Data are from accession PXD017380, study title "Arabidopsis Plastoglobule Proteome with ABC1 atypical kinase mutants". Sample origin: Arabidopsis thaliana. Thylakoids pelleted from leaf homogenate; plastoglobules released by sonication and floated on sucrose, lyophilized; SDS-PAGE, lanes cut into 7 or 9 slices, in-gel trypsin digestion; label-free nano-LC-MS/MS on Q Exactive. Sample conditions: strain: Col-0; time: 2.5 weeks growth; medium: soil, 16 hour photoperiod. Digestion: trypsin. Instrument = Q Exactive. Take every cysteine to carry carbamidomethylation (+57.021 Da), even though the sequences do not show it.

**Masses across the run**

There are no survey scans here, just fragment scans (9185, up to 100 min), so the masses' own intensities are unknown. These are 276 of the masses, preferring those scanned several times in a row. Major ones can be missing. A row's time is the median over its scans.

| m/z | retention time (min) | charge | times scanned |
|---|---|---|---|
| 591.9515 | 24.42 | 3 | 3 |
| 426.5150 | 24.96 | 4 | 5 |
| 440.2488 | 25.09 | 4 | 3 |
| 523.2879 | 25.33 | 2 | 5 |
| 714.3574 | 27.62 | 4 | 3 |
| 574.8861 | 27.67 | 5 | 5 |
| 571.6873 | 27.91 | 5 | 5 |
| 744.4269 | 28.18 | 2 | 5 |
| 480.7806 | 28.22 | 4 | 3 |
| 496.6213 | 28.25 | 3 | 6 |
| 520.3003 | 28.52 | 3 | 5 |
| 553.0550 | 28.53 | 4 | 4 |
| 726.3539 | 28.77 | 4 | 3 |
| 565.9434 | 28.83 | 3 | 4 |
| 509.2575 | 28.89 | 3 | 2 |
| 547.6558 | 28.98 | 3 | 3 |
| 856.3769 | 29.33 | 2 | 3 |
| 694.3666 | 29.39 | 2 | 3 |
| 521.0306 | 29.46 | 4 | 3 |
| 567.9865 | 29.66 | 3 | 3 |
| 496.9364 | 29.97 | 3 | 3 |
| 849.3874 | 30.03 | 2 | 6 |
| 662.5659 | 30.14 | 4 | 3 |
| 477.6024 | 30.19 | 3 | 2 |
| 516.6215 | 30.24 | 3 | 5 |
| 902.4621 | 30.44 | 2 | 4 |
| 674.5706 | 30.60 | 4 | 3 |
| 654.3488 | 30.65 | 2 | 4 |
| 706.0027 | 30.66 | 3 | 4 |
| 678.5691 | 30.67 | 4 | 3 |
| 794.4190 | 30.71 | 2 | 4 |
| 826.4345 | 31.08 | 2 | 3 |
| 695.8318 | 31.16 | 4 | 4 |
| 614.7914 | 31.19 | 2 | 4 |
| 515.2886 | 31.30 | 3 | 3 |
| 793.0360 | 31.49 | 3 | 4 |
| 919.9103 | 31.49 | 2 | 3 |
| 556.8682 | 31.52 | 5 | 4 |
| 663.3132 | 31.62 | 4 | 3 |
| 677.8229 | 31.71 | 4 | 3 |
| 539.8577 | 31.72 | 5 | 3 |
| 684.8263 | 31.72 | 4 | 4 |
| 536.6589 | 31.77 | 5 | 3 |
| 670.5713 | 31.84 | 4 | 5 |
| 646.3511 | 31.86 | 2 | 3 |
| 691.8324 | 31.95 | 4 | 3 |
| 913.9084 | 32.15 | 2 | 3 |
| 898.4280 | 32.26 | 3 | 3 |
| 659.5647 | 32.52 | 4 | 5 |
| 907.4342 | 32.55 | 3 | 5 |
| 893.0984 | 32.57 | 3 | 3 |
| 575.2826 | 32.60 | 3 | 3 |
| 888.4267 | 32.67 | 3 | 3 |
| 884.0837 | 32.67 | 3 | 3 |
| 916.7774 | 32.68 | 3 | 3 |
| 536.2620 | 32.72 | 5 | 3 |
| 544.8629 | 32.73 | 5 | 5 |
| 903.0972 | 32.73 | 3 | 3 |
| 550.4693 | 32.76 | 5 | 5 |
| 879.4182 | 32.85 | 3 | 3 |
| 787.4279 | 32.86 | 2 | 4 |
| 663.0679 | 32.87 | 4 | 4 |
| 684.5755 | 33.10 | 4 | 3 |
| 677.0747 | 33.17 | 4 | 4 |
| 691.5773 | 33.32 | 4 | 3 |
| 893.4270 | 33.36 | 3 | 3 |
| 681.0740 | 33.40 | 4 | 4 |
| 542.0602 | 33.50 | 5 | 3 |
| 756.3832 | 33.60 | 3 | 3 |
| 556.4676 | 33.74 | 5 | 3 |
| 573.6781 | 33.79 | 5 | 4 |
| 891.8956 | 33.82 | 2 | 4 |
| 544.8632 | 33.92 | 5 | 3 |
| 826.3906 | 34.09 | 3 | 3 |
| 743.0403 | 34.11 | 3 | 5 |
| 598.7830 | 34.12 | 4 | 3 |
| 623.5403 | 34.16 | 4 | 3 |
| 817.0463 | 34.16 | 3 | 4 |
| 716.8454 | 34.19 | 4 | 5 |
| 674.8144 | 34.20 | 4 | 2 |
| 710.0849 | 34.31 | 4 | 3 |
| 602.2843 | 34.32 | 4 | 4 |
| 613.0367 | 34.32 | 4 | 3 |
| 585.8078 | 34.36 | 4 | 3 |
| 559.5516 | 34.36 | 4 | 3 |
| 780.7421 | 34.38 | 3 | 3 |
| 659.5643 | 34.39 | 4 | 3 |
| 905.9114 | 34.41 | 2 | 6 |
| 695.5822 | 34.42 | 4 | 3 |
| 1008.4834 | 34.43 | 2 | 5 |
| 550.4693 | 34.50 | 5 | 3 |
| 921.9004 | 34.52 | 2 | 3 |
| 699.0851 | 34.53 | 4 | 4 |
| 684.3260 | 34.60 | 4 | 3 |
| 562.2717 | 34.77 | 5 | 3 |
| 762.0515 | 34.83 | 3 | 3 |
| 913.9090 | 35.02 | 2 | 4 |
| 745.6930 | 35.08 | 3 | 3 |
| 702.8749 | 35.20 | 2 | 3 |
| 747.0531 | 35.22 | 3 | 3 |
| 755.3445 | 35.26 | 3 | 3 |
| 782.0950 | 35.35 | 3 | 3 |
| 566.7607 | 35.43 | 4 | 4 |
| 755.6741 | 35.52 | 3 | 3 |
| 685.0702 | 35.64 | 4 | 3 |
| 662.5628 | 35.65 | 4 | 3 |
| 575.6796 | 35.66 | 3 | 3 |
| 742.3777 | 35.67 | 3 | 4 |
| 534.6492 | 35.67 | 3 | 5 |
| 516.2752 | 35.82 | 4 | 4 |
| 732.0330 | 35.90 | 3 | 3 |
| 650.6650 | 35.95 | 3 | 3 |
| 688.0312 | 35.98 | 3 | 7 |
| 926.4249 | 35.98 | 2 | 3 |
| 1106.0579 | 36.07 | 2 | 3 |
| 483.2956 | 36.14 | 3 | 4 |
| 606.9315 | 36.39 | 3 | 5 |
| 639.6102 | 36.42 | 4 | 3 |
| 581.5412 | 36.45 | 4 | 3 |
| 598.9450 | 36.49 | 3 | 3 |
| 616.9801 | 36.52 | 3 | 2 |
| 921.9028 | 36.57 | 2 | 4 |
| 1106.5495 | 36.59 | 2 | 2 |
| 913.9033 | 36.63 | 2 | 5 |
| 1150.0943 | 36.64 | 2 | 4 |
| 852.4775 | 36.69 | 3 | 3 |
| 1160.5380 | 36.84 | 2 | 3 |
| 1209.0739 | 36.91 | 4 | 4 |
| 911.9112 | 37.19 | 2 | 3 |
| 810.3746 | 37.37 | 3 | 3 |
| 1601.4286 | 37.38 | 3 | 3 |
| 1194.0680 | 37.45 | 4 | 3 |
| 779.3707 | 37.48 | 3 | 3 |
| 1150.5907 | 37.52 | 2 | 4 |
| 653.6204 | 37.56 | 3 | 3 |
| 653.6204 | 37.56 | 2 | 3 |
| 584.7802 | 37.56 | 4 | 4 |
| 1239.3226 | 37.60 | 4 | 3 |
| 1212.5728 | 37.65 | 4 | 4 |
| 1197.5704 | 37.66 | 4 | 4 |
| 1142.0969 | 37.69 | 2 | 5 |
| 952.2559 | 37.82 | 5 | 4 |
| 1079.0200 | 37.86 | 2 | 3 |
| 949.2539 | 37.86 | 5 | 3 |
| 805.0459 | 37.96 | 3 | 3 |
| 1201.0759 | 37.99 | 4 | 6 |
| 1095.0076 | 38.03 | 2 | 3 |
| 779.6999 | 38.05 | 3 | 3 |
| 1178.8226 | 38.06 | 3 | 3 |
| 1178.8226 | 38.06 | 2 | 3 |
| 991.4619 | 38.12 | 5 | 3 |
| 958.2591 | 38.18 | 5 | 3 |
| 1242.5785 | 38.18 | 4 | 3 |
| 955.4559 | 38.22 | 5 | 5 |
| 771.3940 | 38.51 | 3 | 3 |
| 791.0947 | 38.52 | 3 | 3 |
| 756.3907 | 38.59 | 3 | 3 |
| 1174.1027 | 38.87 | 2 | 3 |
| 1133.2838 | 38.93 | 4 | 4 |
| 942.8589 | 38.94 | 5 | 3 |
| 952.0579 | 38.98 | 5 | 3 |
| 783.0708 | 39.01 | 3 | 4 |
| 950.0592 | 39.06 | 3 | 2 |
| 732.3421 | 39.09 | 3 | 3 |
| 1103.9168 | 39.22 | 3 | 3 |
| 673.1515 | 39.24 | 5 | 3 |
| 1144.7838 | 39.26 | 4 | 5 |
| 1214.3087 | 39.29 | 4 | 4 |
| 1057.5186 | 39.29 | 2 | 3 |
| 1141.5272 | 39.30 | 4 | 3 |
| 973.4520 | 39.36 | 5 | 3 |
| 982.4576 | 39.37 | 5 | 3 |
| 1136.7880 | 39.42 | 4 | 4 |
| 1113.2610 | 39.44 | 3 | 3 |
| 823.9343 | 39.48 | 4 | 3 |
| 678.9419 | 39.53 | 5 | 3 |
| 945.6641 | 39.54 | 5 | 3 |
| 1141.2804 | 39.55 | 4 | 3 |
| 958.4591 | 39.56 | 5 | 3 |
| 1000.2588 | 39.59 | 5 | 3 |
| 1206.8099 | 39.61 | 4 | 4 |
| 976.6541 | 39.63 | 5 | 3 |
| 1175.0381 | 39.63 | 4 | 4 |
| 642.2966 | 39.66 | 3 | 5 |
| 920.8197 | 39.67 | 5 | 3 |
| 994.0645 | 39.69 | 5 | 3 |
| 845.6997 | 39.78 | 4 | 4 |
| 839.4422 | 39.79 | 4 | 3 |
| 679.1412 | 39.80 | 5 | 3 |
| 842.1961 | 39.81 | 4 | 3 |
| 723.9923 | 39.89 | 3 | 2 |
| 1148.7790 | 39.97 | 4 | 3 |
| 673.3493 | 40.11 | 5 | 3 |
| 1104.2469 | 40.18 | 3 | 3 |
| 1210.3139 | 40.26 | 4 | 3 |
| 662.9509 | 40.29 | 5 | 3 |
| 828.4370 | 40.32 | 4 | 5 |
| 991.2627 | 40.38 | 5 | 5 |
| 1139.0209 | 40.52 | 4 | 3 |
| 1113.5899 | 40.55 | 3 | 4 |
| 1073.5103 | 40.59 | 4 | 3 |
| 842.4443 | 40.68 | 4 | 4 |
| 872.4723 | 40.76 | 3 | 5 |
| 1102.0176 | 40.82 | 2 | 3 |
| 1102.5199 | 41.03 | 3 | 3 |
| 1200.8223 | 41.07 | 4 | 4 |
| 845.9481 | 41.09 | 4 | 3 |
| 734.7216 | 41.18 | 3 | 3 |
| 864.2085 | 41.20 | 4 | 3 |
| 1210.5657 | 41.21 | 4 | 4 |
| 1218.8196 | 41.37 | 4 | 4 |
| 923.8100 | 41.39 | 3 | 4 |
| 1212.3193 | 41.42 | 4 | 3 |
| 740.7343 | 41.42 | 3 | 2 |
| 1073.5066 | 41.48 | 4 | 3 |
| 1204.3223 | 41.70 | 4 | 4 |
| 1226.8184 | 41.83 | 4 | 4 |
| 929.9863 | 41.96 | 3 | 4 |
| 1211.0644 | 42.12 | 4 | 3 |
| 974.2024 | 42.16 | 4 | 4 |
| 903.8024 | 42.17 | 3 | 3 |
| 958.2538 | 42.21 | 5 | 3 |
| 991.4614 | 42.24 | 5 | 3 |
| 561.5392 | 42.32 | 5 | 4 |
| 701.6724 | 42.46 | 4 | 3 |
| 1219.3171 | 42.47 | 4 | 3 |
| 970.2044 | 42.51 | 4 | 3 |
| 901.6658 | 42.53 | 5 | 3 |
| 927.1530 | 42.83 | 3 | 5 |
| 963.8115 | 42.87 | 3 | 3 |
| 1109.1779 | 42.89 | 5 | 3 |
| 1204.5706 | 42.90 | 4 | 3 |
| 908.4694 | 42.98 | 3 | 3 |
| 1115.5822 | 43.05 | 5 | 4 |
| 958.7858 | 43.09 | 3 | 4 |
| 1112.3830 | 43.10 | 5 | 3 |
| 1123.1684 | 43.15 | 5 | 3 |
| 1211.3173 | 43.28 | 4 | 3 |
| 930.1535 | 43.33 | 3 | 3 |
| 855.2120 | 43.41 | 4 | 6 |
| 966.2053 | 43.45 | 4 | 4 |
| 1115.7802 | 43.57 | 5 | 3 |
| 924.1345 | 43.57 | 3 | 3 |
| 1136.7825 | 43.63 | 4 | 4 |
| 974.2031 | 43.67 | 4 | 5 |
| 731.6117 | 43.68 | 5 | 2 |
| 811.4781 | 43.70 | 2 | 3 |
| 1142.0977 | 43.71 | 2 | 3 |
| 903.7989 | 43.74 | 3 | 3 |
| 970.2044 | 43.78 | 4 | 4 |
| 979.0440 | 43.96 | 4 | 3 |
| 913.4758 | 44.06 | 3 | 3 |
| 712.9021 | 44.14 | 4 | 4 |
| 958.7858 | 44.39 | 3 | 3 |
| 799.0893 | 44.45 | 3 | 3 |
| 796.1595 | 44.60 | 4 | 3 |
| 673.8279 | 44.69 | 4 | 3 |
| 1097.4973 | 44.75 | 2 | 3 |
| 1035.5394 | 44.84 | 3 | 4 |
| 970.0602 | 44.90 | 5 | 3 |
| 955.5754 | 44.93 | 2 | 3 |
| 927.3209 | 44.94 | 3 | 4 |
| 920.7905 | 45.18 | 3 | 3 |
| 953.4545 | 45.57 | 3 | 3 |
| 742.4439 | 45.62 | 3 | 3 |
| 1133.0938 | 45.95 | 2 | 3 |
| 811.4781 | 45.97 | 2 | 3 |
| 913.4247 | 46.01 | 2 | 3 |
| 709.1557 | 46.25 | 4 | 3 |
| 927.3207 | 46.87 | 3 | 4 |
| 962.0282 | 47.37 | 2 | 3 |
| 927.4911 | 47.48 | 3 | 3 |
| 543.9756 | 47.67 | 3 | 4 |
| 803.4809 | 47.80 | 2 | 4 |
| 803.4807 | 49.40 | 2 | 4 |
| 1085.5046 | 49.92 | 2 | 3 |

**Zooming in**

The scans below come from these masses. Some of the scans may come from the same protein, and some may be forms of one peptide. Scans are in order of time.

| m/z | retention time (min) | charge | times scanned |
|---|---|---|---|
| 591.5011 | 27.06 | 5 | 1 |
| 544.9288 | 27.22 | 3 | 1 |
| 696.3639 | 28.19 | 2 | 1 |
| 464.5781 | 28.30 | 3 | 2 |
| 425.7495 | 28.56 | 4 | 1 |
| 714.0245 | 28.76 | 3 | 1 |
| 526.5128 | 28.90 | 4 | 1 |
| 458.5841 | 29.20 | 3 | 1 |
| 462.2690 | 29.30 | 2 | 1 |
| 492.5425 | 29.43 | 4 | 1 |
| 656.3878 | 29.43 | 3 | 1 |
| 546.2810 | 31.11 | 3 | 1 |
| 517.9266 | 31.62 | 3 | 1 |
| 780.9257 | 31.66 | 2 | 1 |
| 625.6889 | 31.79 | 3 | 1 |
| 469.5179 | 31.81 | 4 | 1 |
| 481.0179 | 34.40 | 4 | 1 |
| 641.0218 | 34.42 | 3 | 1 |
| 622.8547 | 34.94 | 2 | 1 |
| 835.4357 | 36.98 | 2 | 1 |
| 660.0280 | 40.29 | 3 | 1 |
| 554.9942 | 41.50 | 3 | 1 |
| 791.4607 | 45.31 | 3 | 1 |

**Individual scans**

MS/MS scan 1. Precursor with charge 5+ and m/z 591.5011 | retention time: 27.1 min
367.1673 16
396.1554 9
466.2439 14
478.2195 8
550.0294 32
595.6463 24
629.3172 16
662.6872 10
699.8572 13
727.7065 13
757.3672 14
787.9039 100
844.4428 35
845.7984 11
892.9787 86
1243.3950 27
Peak identities: y13 2+ at 787.9039, y14 2+ +I at 844.4428, y15 2+ +P at 892.9787, y15 3+ at 595.6463, y18 3+ +GGS at 662.6872, b4 at 367.1673, b5 +V at 466.2439, b7 +YQ at 757.3672
Peptide: ASHAVYQPNGGSPISSTNKPISENRWR, 90%
Protein: 12-oxophytodienoate reductase 3 (OPR3, Q9FUP0)

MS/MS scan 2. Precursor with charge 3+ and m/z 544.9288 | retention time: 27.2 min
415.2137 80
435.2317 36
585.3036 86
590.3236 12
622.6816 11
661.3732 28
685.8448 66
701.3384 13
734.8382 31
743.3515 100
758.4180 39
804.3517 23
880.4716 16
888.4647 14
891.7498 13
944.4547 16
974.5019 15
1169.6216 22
Peak identities: y6 2+ at 415.2137, y7 +D at 944.4547, y9 2+ +PK at 585.3036, y11 2+ +SN at 685.8448, y12 2+ +D at 743.3515, b7 at 804.3517, b12-H2O 2+ at 734.8382
Peptide: FDSNPKDFRDTYK, 90%
Protein: Magnesium-chelatase subunit ChlI-1, chloroplastic (CHLI1, P16127)

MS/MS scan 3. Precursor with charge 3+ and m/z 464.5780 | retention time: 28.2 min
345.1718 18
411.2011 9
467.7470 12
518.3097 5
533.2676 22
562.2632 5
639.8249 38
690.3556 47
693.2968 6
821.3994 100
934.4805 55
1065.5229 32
Peak identities: y5 at 518.3097, y7 +GD at 690.3556, y8 +M at 821.3994, y8 2+ at 411.2011, y9 +I at 934.4805, y9 2+ at 467.7470, y10 +M at 1065.5229, y10 2+ at 533.2676, y13 2+ +GGV at 639.8249
Peptide: IGGVMIMGDRGTGK, 90%
Protein: Magnesium-chelatase subunit ChlI-1, chloroplastic (CHLI1, P16127) (or a close relative)

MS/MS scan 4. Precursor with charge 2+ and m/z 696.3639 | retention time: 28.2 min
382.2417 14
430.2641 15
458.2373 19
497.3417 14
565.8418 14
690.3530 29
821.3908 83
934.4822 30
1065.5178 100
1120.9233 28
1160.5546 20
The same neutral mass as scan 3, at another charge and at about the same time. The peaks in common include scan 3's y7, y8, y9 and y10.
Peak identities: y7 at 690.3530, y8 +M at 821.3908, y9 +I at 934.4822, y10 +M at 1065.5178, b5 at 458.2373
Peptide: IGGVMIMGDRGTGK, 90%
Protein: Magnesium-chelatase subunit ChlI-1, chloroplastic (CHLI1, P16127) (or a close relative)

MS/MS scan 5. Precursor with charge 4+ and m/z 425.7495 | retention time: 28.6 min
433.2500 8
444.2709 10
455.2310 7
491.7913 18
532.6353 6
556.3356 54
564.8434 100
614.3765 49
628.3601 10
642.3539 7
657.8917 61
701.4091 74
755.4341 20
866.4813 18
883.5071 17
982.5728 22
Peak identities: y7 2+ at 444.2709, y9 2+ +QI at 564.8434, y10 2+ +V at 614.3765, y11 2+ +S at 657.8917, y12 2+ +S at 701.4091, b5-H2O at 455.2310
Peptide: ANLSSVQIDRELKVK, 90%
Protein: Magnesium-chelatase subunit ChlI-1, chloroplastic (CHLI1, P16127)

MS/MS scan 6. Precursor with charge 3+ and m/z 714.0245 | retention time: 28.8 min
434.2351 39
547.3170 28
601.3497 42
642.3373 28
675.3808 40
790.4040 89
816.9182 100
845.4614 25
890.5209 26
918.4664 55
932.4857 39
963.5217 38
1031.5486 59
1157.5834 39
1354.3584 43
Peak identities: y4 at 434.2351, y5 +I at 547.3170, y6 +Q at 675.3808, y7 +D at 790.4040, y8 +Q at 918.4664, y9 +L at 1031.5486, y14 2+ at 816.9182
Peptide: DTYKTEQDKLQDQISTAR, 90%
Protein: Magnesium-chelatase subunit ChlI-1, chloroplastic (CHLI1, P16127)

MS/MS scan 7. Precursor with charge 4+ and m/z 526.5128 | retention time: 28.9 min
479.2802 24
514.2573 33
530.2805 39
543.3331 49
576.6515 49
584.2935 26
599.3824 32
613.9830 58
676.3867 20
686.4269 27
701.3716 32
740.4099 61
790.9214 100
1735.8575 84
Peak identities: y7 2+ at 479.2802, y11 2+ at 740.4099, y12 2+ +T at 790.9214, y13 3+ +F at 576.6515
Peptide: DMEFTEQHKAWQQLRR, 90%
Protein: Coproporphyrinogen-III oxidase 1, chloroplastic (CPX1, Q9LR75)

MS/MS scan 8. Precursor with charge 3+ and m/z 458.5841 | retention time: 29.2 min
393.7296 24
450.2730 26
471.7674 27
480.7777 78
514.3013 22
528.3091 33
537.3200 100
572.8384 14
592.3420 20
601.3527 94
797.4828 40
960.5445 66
Peak identities: y6 at 797.4828, y7 +Y at 960.5445, y7 2+ at 480.7777, y8 2+ +I at 537.3200, y9 2+ +A at 572.8384, y10 2+ +G at 601.3527
Peptide: GDGAIYLRFPHK, 90%
Protein: 3'(2'),5'-bisphosphate nucleotidase 1 (SAL1, Q42546)

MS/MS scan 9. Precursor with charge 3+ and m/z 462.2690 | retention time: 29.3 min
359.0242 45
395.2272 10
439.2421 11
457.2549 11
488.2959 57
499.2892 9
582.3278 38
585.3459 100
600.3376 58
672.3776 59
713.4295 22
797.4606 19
Peak identities: y4 at 488.2959, y5 +P at 585.3459, y6 +S at 672.3776, b4 at 499.2892, b5 +T at 600.3376, b6 +L at 713.4295, b5-H2O at 582.3278, internal PPIM at 439.2421
Peptide: KQLETLSPPIMK, 90%
Protein: AT5g47860/MCA23_20 (MCA23.20, Q9FIJ5)

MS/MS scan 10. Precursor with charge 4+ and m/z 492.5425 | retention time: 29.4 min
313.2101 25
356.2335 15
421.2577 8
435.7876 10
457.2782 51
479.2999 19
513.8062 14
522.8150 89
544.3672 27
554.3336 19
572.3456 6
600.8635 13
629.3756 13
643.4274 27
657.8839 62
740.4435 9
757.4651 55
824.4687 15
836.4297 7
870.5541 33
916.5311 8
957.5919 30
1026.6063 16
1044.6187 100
Peak identities: y4 at 544.3672, y5 +V at 643.4274, y6 +N at 757.4651, y7 +L at 870.5541, y7 2+ at 435.7876, y8 +S at 957.5919, y8 2+ at 479.2999, y9 +S at 1044.6187, y9 2+ at 522.8150, y10 2+ +V at 572.3456, y11 2+ +G at 600.8635, y12 2+ +G at 629.3756, y13 2+ +G at 657.8839, b4 at 356.2335, b5 +T at 457.2782, b6 +P at 554.3336, b10 at 824.4687, y6-NH3 at 740.4435, y9-H2O at 1026.6063, y9-H2O 2+ at 513.8062
Peptide: GGLKTPVGGGVSSLNVQLRK, 99%
Protein: Isocitrate dehydrogenase [NAD] regulatory subunit 1, mitochondrial (IDH1, Q8LFC0)

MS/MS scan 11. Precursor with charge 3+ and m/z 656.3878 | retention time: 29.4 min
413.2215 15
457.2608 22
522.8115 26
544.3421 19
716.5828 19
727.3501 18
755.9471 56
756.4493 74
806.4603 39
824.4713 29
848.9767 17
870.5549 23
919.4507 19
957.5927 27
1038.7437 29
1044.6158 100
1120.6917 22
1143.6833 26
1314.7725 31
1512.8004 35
Same neutral mass as scan 10, in a different charge state and at about the same time. Recurring here: that scan's b10, y7, y8, y9 and y9 2+.
Peak identities: y7 at 870.5549, y8 +S at 957.5927, y9 +S at 1044.6158, y9 2+ at 522.8115, y10 +V at 1143.6833, y13 +GGG at 1314.7725, y15 2+ +PV at 755.9471, y16 2+ +T at 806.4603, b10 at 824.4713, y15 2+ isotope at 756.4493
Peptide: GGLKTPVGGGVSSLNVQLRK, 90%
Protein: Isocitrate dehydrogenase [NAD] regulatory subunit 1, mitochondrial (IDH1, Q8LFC0)

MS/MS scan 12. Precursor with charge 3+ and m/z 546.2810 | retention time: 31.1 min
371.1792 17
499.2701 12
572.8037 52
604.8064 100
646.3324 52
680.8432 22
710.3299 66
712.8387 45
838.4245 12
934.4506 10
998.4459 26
Peak identities: y6 at 710.3299, y7 +K at 838.4245, y8 +C at 998.4459, y10 2+ +PL at 604.8064, y12 2+ +TD at 712.8387, y6-CH4SO at 646.3324, y10-CH4SO 2+ at 572.8037, y12-CH4SO 2+ at 680.8432, internal PLCK at 499.2701
Peptide: VITDPLCKPFSM(+15.99)GR, 90%
Protein: Glycerol-3-phosphate acyltransferase, chloroplastic (ATS1, Q43307)

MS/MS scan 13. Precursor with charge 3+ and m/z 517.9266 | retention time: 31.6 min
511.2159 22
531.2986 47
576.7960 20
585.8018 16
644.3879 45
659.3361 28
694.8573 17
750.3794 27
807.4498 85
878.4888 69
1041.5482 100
Peak identities: y4 at 531.2986, y5 +L at 644.3879, y6 +Y at 807.4498, y7 +A at 878.4888, y8 +Y at 1041.5482, y9 2+ +E at 585.8018, y10 2+ +F at 659.3361, y11 2+ +A at 694.8573, b4 at 511.2159, y9-H2O 2+ at 576.7960
Peptide: YAFEYAYLNNRK, 99%
Protein: Isocitrate dehydrogenase [NAD] regulatory subunit 1, mitochondrial (IDH1, Q8LFC0) (or a close relative)

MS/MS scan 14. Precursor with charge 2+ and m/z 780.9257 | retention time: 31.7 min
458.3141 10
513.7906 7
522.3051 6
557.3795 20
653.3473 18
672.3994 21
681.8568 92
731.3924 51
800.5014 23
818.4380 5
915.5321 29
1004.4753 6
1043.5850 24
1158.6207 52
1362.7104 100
Peak identities: y4 at 458.3141, y5 +V at 557.3795, y6 +D at 672.3994, y7 +K at 800.5014, y8 +D at 915.5321, y9 +Q at 1043.5850, y9 2+ at 522.3051, y10 +D at 1158.6207, y11 2+ +F at 653.3473, y12 +G at 1362.7104, y12 2+ at 681.8568, y13 2+ +V at 731.3924, b9 at 1004.4753, y9-NH3 2+ at 513.7906
Peptide: VVGFDQDKDVAVLR, 99%
Protein: Protease Do-like 1, chloroplastic (DEGP1, O22609)

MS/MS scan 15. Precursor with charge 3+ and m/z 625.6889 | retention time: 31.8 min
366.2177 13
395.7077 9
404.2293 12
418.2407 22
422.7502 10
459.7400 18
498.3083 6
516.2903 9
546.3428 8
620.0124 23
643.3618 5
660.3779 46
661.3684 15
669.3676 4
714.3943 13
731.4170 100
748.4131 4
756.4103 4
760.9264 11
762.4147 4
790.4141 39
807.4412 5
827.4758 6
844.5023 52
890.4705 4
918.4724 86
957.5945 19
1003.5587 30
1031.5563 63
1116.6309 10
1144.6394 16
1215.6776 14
Peak identities: y4 at 418.2407, y5 +K at 546.3428, y6 +N at 660.3779, y7 +A at 731.4170, y7 2+ at 366.2177, y8 +I at 844.5023, y8 2+ at 422.7502, y9 +L at 957.5945, b4 at 498.3083, b5 +Y at 661.3684, b6 +E at 790.4141, b6 2+ at 395.7077, b7 +Q at 918.4724, b7 2+ at 459.7400, b8 +L at 1031.5563, b9 +I at 1144.6394, b10 +A at 1215.6776, y7-NH3 at 714.3943, y8-NH3 at 827.4758, b5-H2O at 643.3618, b13-NH3 2+ at 756.4103, a6 at 762.4147, a7 at 890.4705, a8 at 1003.5587, precursor-NH3 3+ at 620.0124
Peptide: IRDLYEQLIANKATAR, 99%
Protein: Phosphoribulokinase, chloroplastic (At1g32060, P25697)

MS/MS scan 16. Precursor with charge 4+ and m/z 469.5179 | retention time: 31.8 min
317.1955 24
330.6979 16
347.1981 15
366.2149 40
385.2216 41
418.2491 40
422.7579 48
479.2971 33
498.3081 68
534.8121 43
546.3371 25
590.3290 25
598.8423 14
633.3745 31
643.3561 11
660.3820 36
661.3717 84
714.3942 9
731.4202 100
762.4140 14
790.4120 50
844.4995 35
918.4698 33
The same neutral mass as scan 15, in a different charge state and at about the same time. Shared peaks include that scan's b7, y4, y5, y6, y7, y7 2+, y8 and y8 2+.
Peak identities: y3 +TAR at 347.1981, y4 +A at 418.2491, y5 +K at 546.3371, y6 +N at 660.3820, y6 2+ at 330.6979, y7 +A at 731.4202, y7 2+ at 366.2149, y8 +I at 844.4995, y8 2+ at 422.7579, y9 2+ +L at 479.2971, b3 +IRD at 385.2216, b4 +L at 498.3081, b5 +Y at 661.3717, b6 +E at 790.4120, b7 +Q at 918.4698, y7-NH3 at 714.3942, y10-NH3 2+ at 534.8121, y11-H2O 2+ at 598.8423, b5-H2O at 643.3561, a5 at 633.3745, a6 at 762.4140
Peptide: IRDLYEQLIANKATAR, 99%
Protein: Phosphoribulokinase, chloroplastic (At1g32060, P25697)

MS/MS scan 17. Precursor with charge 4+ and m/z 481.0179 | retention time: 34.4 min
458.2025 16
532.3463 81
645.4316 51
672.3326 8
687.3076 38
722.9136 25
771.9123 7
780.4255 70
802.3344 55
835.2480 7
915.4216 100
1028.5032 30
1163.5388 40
Peak identities: y5 at 532.3463, y6 +L at 645.4316, y13 2+ at 722.9136, y14 2+ +D at 780.4255, b10 at 1163.5388, y14-NH3 2+ at 771.9123
Peptide: TFLDARSEQDLLSGIKK, 90%
Protein: Glycerol-3-phosphate acyltransferase, chloroplastic (ATS1, Q43307)

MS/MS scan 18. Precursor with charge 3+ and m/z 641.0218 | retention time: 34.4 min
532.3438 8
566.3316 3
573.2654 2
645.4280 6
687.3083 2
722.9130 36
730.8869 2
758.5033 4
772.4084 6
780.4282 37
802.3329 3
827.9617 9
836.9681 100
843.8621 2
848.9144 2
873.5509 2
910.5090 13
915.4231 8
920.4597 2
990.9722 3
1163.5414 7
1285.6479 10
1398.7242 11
Same neutral mass as scan 17, at another charge and at about the same time. Shared peaks include that scan's b10, y5, y6, y13 2+ and y14 2+.
Peak identities: y5 at 532.3438, y6 +L at 645.4280, y7 +L at 758.5033, y8 +D at 873.5509, y13 2+ at 722.9130, y14 2+ +D at 780.4282, y15 2+ +L at 836.9681, y16 2+ +F at 910.5090, b8 at 920.4597, b10 +QD at 1163.5414, y15-H2O 2+ at 827.9617, b10-H2O 2+ at 573.2654
Peptide: TFLDARSEQDLLSGIKK, 99%
Protein: Glycerol-3-phosphate acyltransferase, chloroplastic (ATS1, Q43307)

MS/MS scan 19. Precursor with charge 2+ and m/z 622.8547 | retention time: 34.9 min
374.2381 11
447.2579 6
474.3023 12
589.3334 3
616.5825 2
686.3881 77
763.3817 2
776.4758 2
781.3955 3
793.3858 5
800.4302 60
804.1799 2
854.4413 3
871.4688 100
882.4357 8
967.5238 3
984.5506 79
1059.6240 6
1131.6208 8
Peak identities: y4 at 474.3023, y5 +D at 589.3334, y6 +P at 686.3881, y7 +N at 800.4302, y8 +A at 871.4688, y9 +I at 984.5506, y10 +F at 1131.6208, y8-NH3 at 854.4413, y9-NH3 at 967.5238
Peptide: LFIANPDLVSR, 99%
Protein: 12-oxophytodienoate reductase 3 (OPR3, Q9FUP0)

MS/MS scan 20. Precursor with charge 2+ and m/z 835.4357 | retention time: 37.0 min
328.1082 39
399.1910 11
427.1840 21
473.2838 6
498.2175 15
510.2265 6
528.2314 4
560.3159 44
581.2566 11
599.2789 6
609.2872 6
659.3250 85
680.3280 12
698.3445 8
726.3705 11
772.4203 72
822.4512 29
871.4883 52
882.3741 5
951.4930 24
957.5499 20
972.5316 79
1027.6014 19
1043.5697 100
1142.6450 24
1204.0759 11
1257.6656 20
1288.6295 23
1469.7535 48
Peak identities: y5 at 659.3250, y6 +I at 772.4203, y7 +V at 871.4883, y8 +T at 972.5316, y9 +A at 1043.5697, y10 +V at 1142.6450, y11 +D at 1257.6656, y13 +PD at 1469.7535, b5 at 528.2314, b7 +VA at 698.3445, y13-H2O 2+ at 726.3705, b5-H2O at 510.2265, b6-H2O at 609.2872, b7-H2O at 680.3280, internal PDDV at 427.1840
Peptide: VTPDDVATVIPNCLR, 99%
Protein: Magnesium-chelatase subunit ChlI-1, chloroplastic (CHLI1, P16127)
Further peaks fit a co-eluting peptide: GM(+15.99)VDSVFQAPMGTGTHHAVLSSYEYVSQGLR [z=4] - y4 at 473.2838, y5 at 560.3159, y7 at 822.4512, y8 at 951.4930, y11 at 1288.6295

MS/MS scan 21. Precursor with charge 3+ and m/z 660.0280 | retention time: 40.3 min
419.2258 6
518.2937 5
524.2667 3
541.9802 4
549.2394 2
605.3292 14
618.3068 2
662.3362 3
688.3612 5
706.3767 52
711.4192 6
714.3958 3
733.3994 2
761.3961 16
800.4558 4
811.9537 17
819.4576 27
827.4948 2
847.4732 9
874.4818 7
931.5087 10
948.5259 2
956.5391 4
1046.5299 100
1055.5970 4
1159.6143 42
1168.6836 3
Peak identities: y4 at 419.2258, y5 +V at 518.2937, y6 +S at 605.3292, y7 +T at 706.3767, y8 +I at 819.4576, b5 at 549.2394, b6 +L at 662.3362, b7 +V at 761.3961, b8 +L at 874.4818, b9 +G at 931.5087, b10 +D at 1046.5299, b11 +I at 1159.6143, y7-H2O at 688.3612, a7 at 733.3994
Peptide: DGYGRLVLGDIITSVNGTK, 99%
Protein: Protease Do-like 1, chloroplastic (DEGP1, O22609)

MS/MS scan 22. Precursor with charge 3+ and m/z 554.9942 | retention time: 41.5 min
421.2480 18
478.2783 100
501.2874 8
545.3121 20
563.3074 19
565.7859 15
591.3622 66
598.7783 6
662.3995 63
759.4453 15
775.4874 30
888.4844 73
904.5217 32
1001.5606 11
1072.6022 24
Peak identities: y3 +FVR at 421.2480, y4 +G at 478.2783, y5 +L at 591.3622, y6 +A at 662.3995, y7 +L at 775.4874, y8 +E at 904.5217, b7 at 759.4453, b8 +E at 888.4844, b9 +L at 1001.5606, b9 2+ at 501.2874, b10 +A at 1072.6022, b5-H2O at 545.3121
Peptide: KYGLTPVELALGFVR, 90%
Protein: F19P19.12 protein (F19P19.12, P93818)

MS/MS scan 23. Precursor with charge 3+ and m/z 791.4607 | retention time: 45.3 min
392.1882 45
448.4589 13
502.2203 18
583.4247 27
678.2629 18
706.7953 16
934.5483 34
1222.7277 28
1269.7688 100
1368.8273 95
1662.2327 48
Peak identities: y5 at 583.4247, y11 at 1269.7688, y12 +V at 1368.8273, y17 2+ at 934.5483, b3 +YLD at 392.1882
Peptide: YLDLDTGIIVANEKLMPLLLK, 90%
Protein: 3'(2'),5'-bisphosphate nucleotidase 1 (SAL1, Q42546)

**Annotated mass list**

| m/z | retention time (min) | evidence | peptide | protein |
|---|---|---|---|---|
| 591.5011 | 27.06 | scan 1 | ASHAVYQPNGGSPISSTNKPISENRWR | OPR3 |
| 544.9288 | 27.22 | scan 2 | FDSNPKDFRDTYK | CHLI1 |
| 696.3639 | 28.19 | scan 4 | IGGVMIMGDRGTGK | CHLI1 (or a close relative) |
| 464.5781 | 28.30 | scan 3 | IGGVMIMGDRGTGK | CHLI1 (or a close relative) |
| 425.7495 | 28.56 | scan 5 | ANLSSVQIDRELKVK | CHLI1 |
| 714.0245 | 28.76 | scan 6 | DTYKTEQDKLQDQISTAR | CHLI1 |
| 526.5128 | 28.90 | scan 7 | DMEFTEQHKAWQQLRR | CPX1 |
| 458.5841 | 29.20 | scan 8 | GDGAIYLRFPHK | SAL1 |
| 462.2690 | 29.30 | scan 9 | KQLETLSPPIMK | MCA23.20 |
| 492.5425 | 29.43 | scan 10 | GGLKTPVGGGVSSLNVQLRK | IDH1 |
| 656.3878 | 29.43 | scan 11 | GGLKTPVGGGVSSLNVQLRK | IDH1 |
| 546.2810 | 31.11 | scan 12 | VITDPLCKPFSM(+15.99)GR | ATS1 |
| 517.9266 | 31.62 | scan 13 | YAFEYAYLNNRK | IDH1 (or a close relative) |
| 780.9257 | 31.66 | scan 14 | VVGFDQDKDVAVLR | DEGP1 |
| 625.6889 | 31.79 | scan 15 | IRDLYEQLIANKATAR | At1g32060 |
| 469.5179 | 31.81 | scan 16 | IRDLYEQLIANKATAR | At1g32060 |
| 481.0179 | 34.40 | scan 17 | TFLDARSEQDLLSGIKK | ATS1 |
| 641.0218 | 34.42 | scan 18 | TFLDARSEQDLLSGIKK | ATS1 |
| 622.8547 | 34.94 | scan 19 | LFIANPDLVSR | OPR3 |
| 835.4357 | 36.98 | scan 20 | VTPDDVATVIPNCLR | CHLI1 |
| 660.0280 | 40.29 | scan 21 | DGYGRLVLGDIITSVNGTK | DEGP1 |
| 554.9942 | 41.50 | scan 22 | KYGLTPVELALGFVR | F19P19.12 |
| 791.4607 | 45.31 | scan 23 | YLDLDTGIIVANEKLMPLLLK | SAL1 |

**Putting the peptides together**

- Scans 1 and 19: 2 peptides of 12-oxophytodienoate reductase 3 (OPR3, Q9FUP0). These scans cover residues 113-139 and 345-355 of its 391 residues.
- Scans 2, 3, 4, 5, 6 and 20: 5 peptides of Magnesium-chelatase subunit ChlI-1, chloroplastic (CHLI1, P16127). These scans cover residues 112-125, 308-349 and 384-398 of its 424 residues. 1 of the peptides could also come from a close relative.
- Scans 8 and 23: 2 peptides of 3'(2'),5'-bisphosphate nucleotidase 1 (SAL1, Q42546). These scans cover residues 269-280 and 318-338 of its 353 residues.
- Scans 10, 11 and 13: 2 peptides of Isocitrate dehydrogenase [NAD] regulatory subunit 1, mitochondrial (IDH1, Q8LFC0). These scans cover residues 98-117 and 183-194 of its 367 residues. 1 of the peptides could also come from a close relative.
- Scans 12, 17 and 18: 2 peptides of Glycerol-3-phosphate acyltransferase, chloroplastic (ATS1, Q43307). These scans cover residues 97-113 and 261-274 of its 459 residues.
- Scans 14 and 21: 2 peptides of Protease Do-like 1, chloroplastic (DEGP1, O22609). These scans cover residues 195-208 and 377-395 of its 439 residues.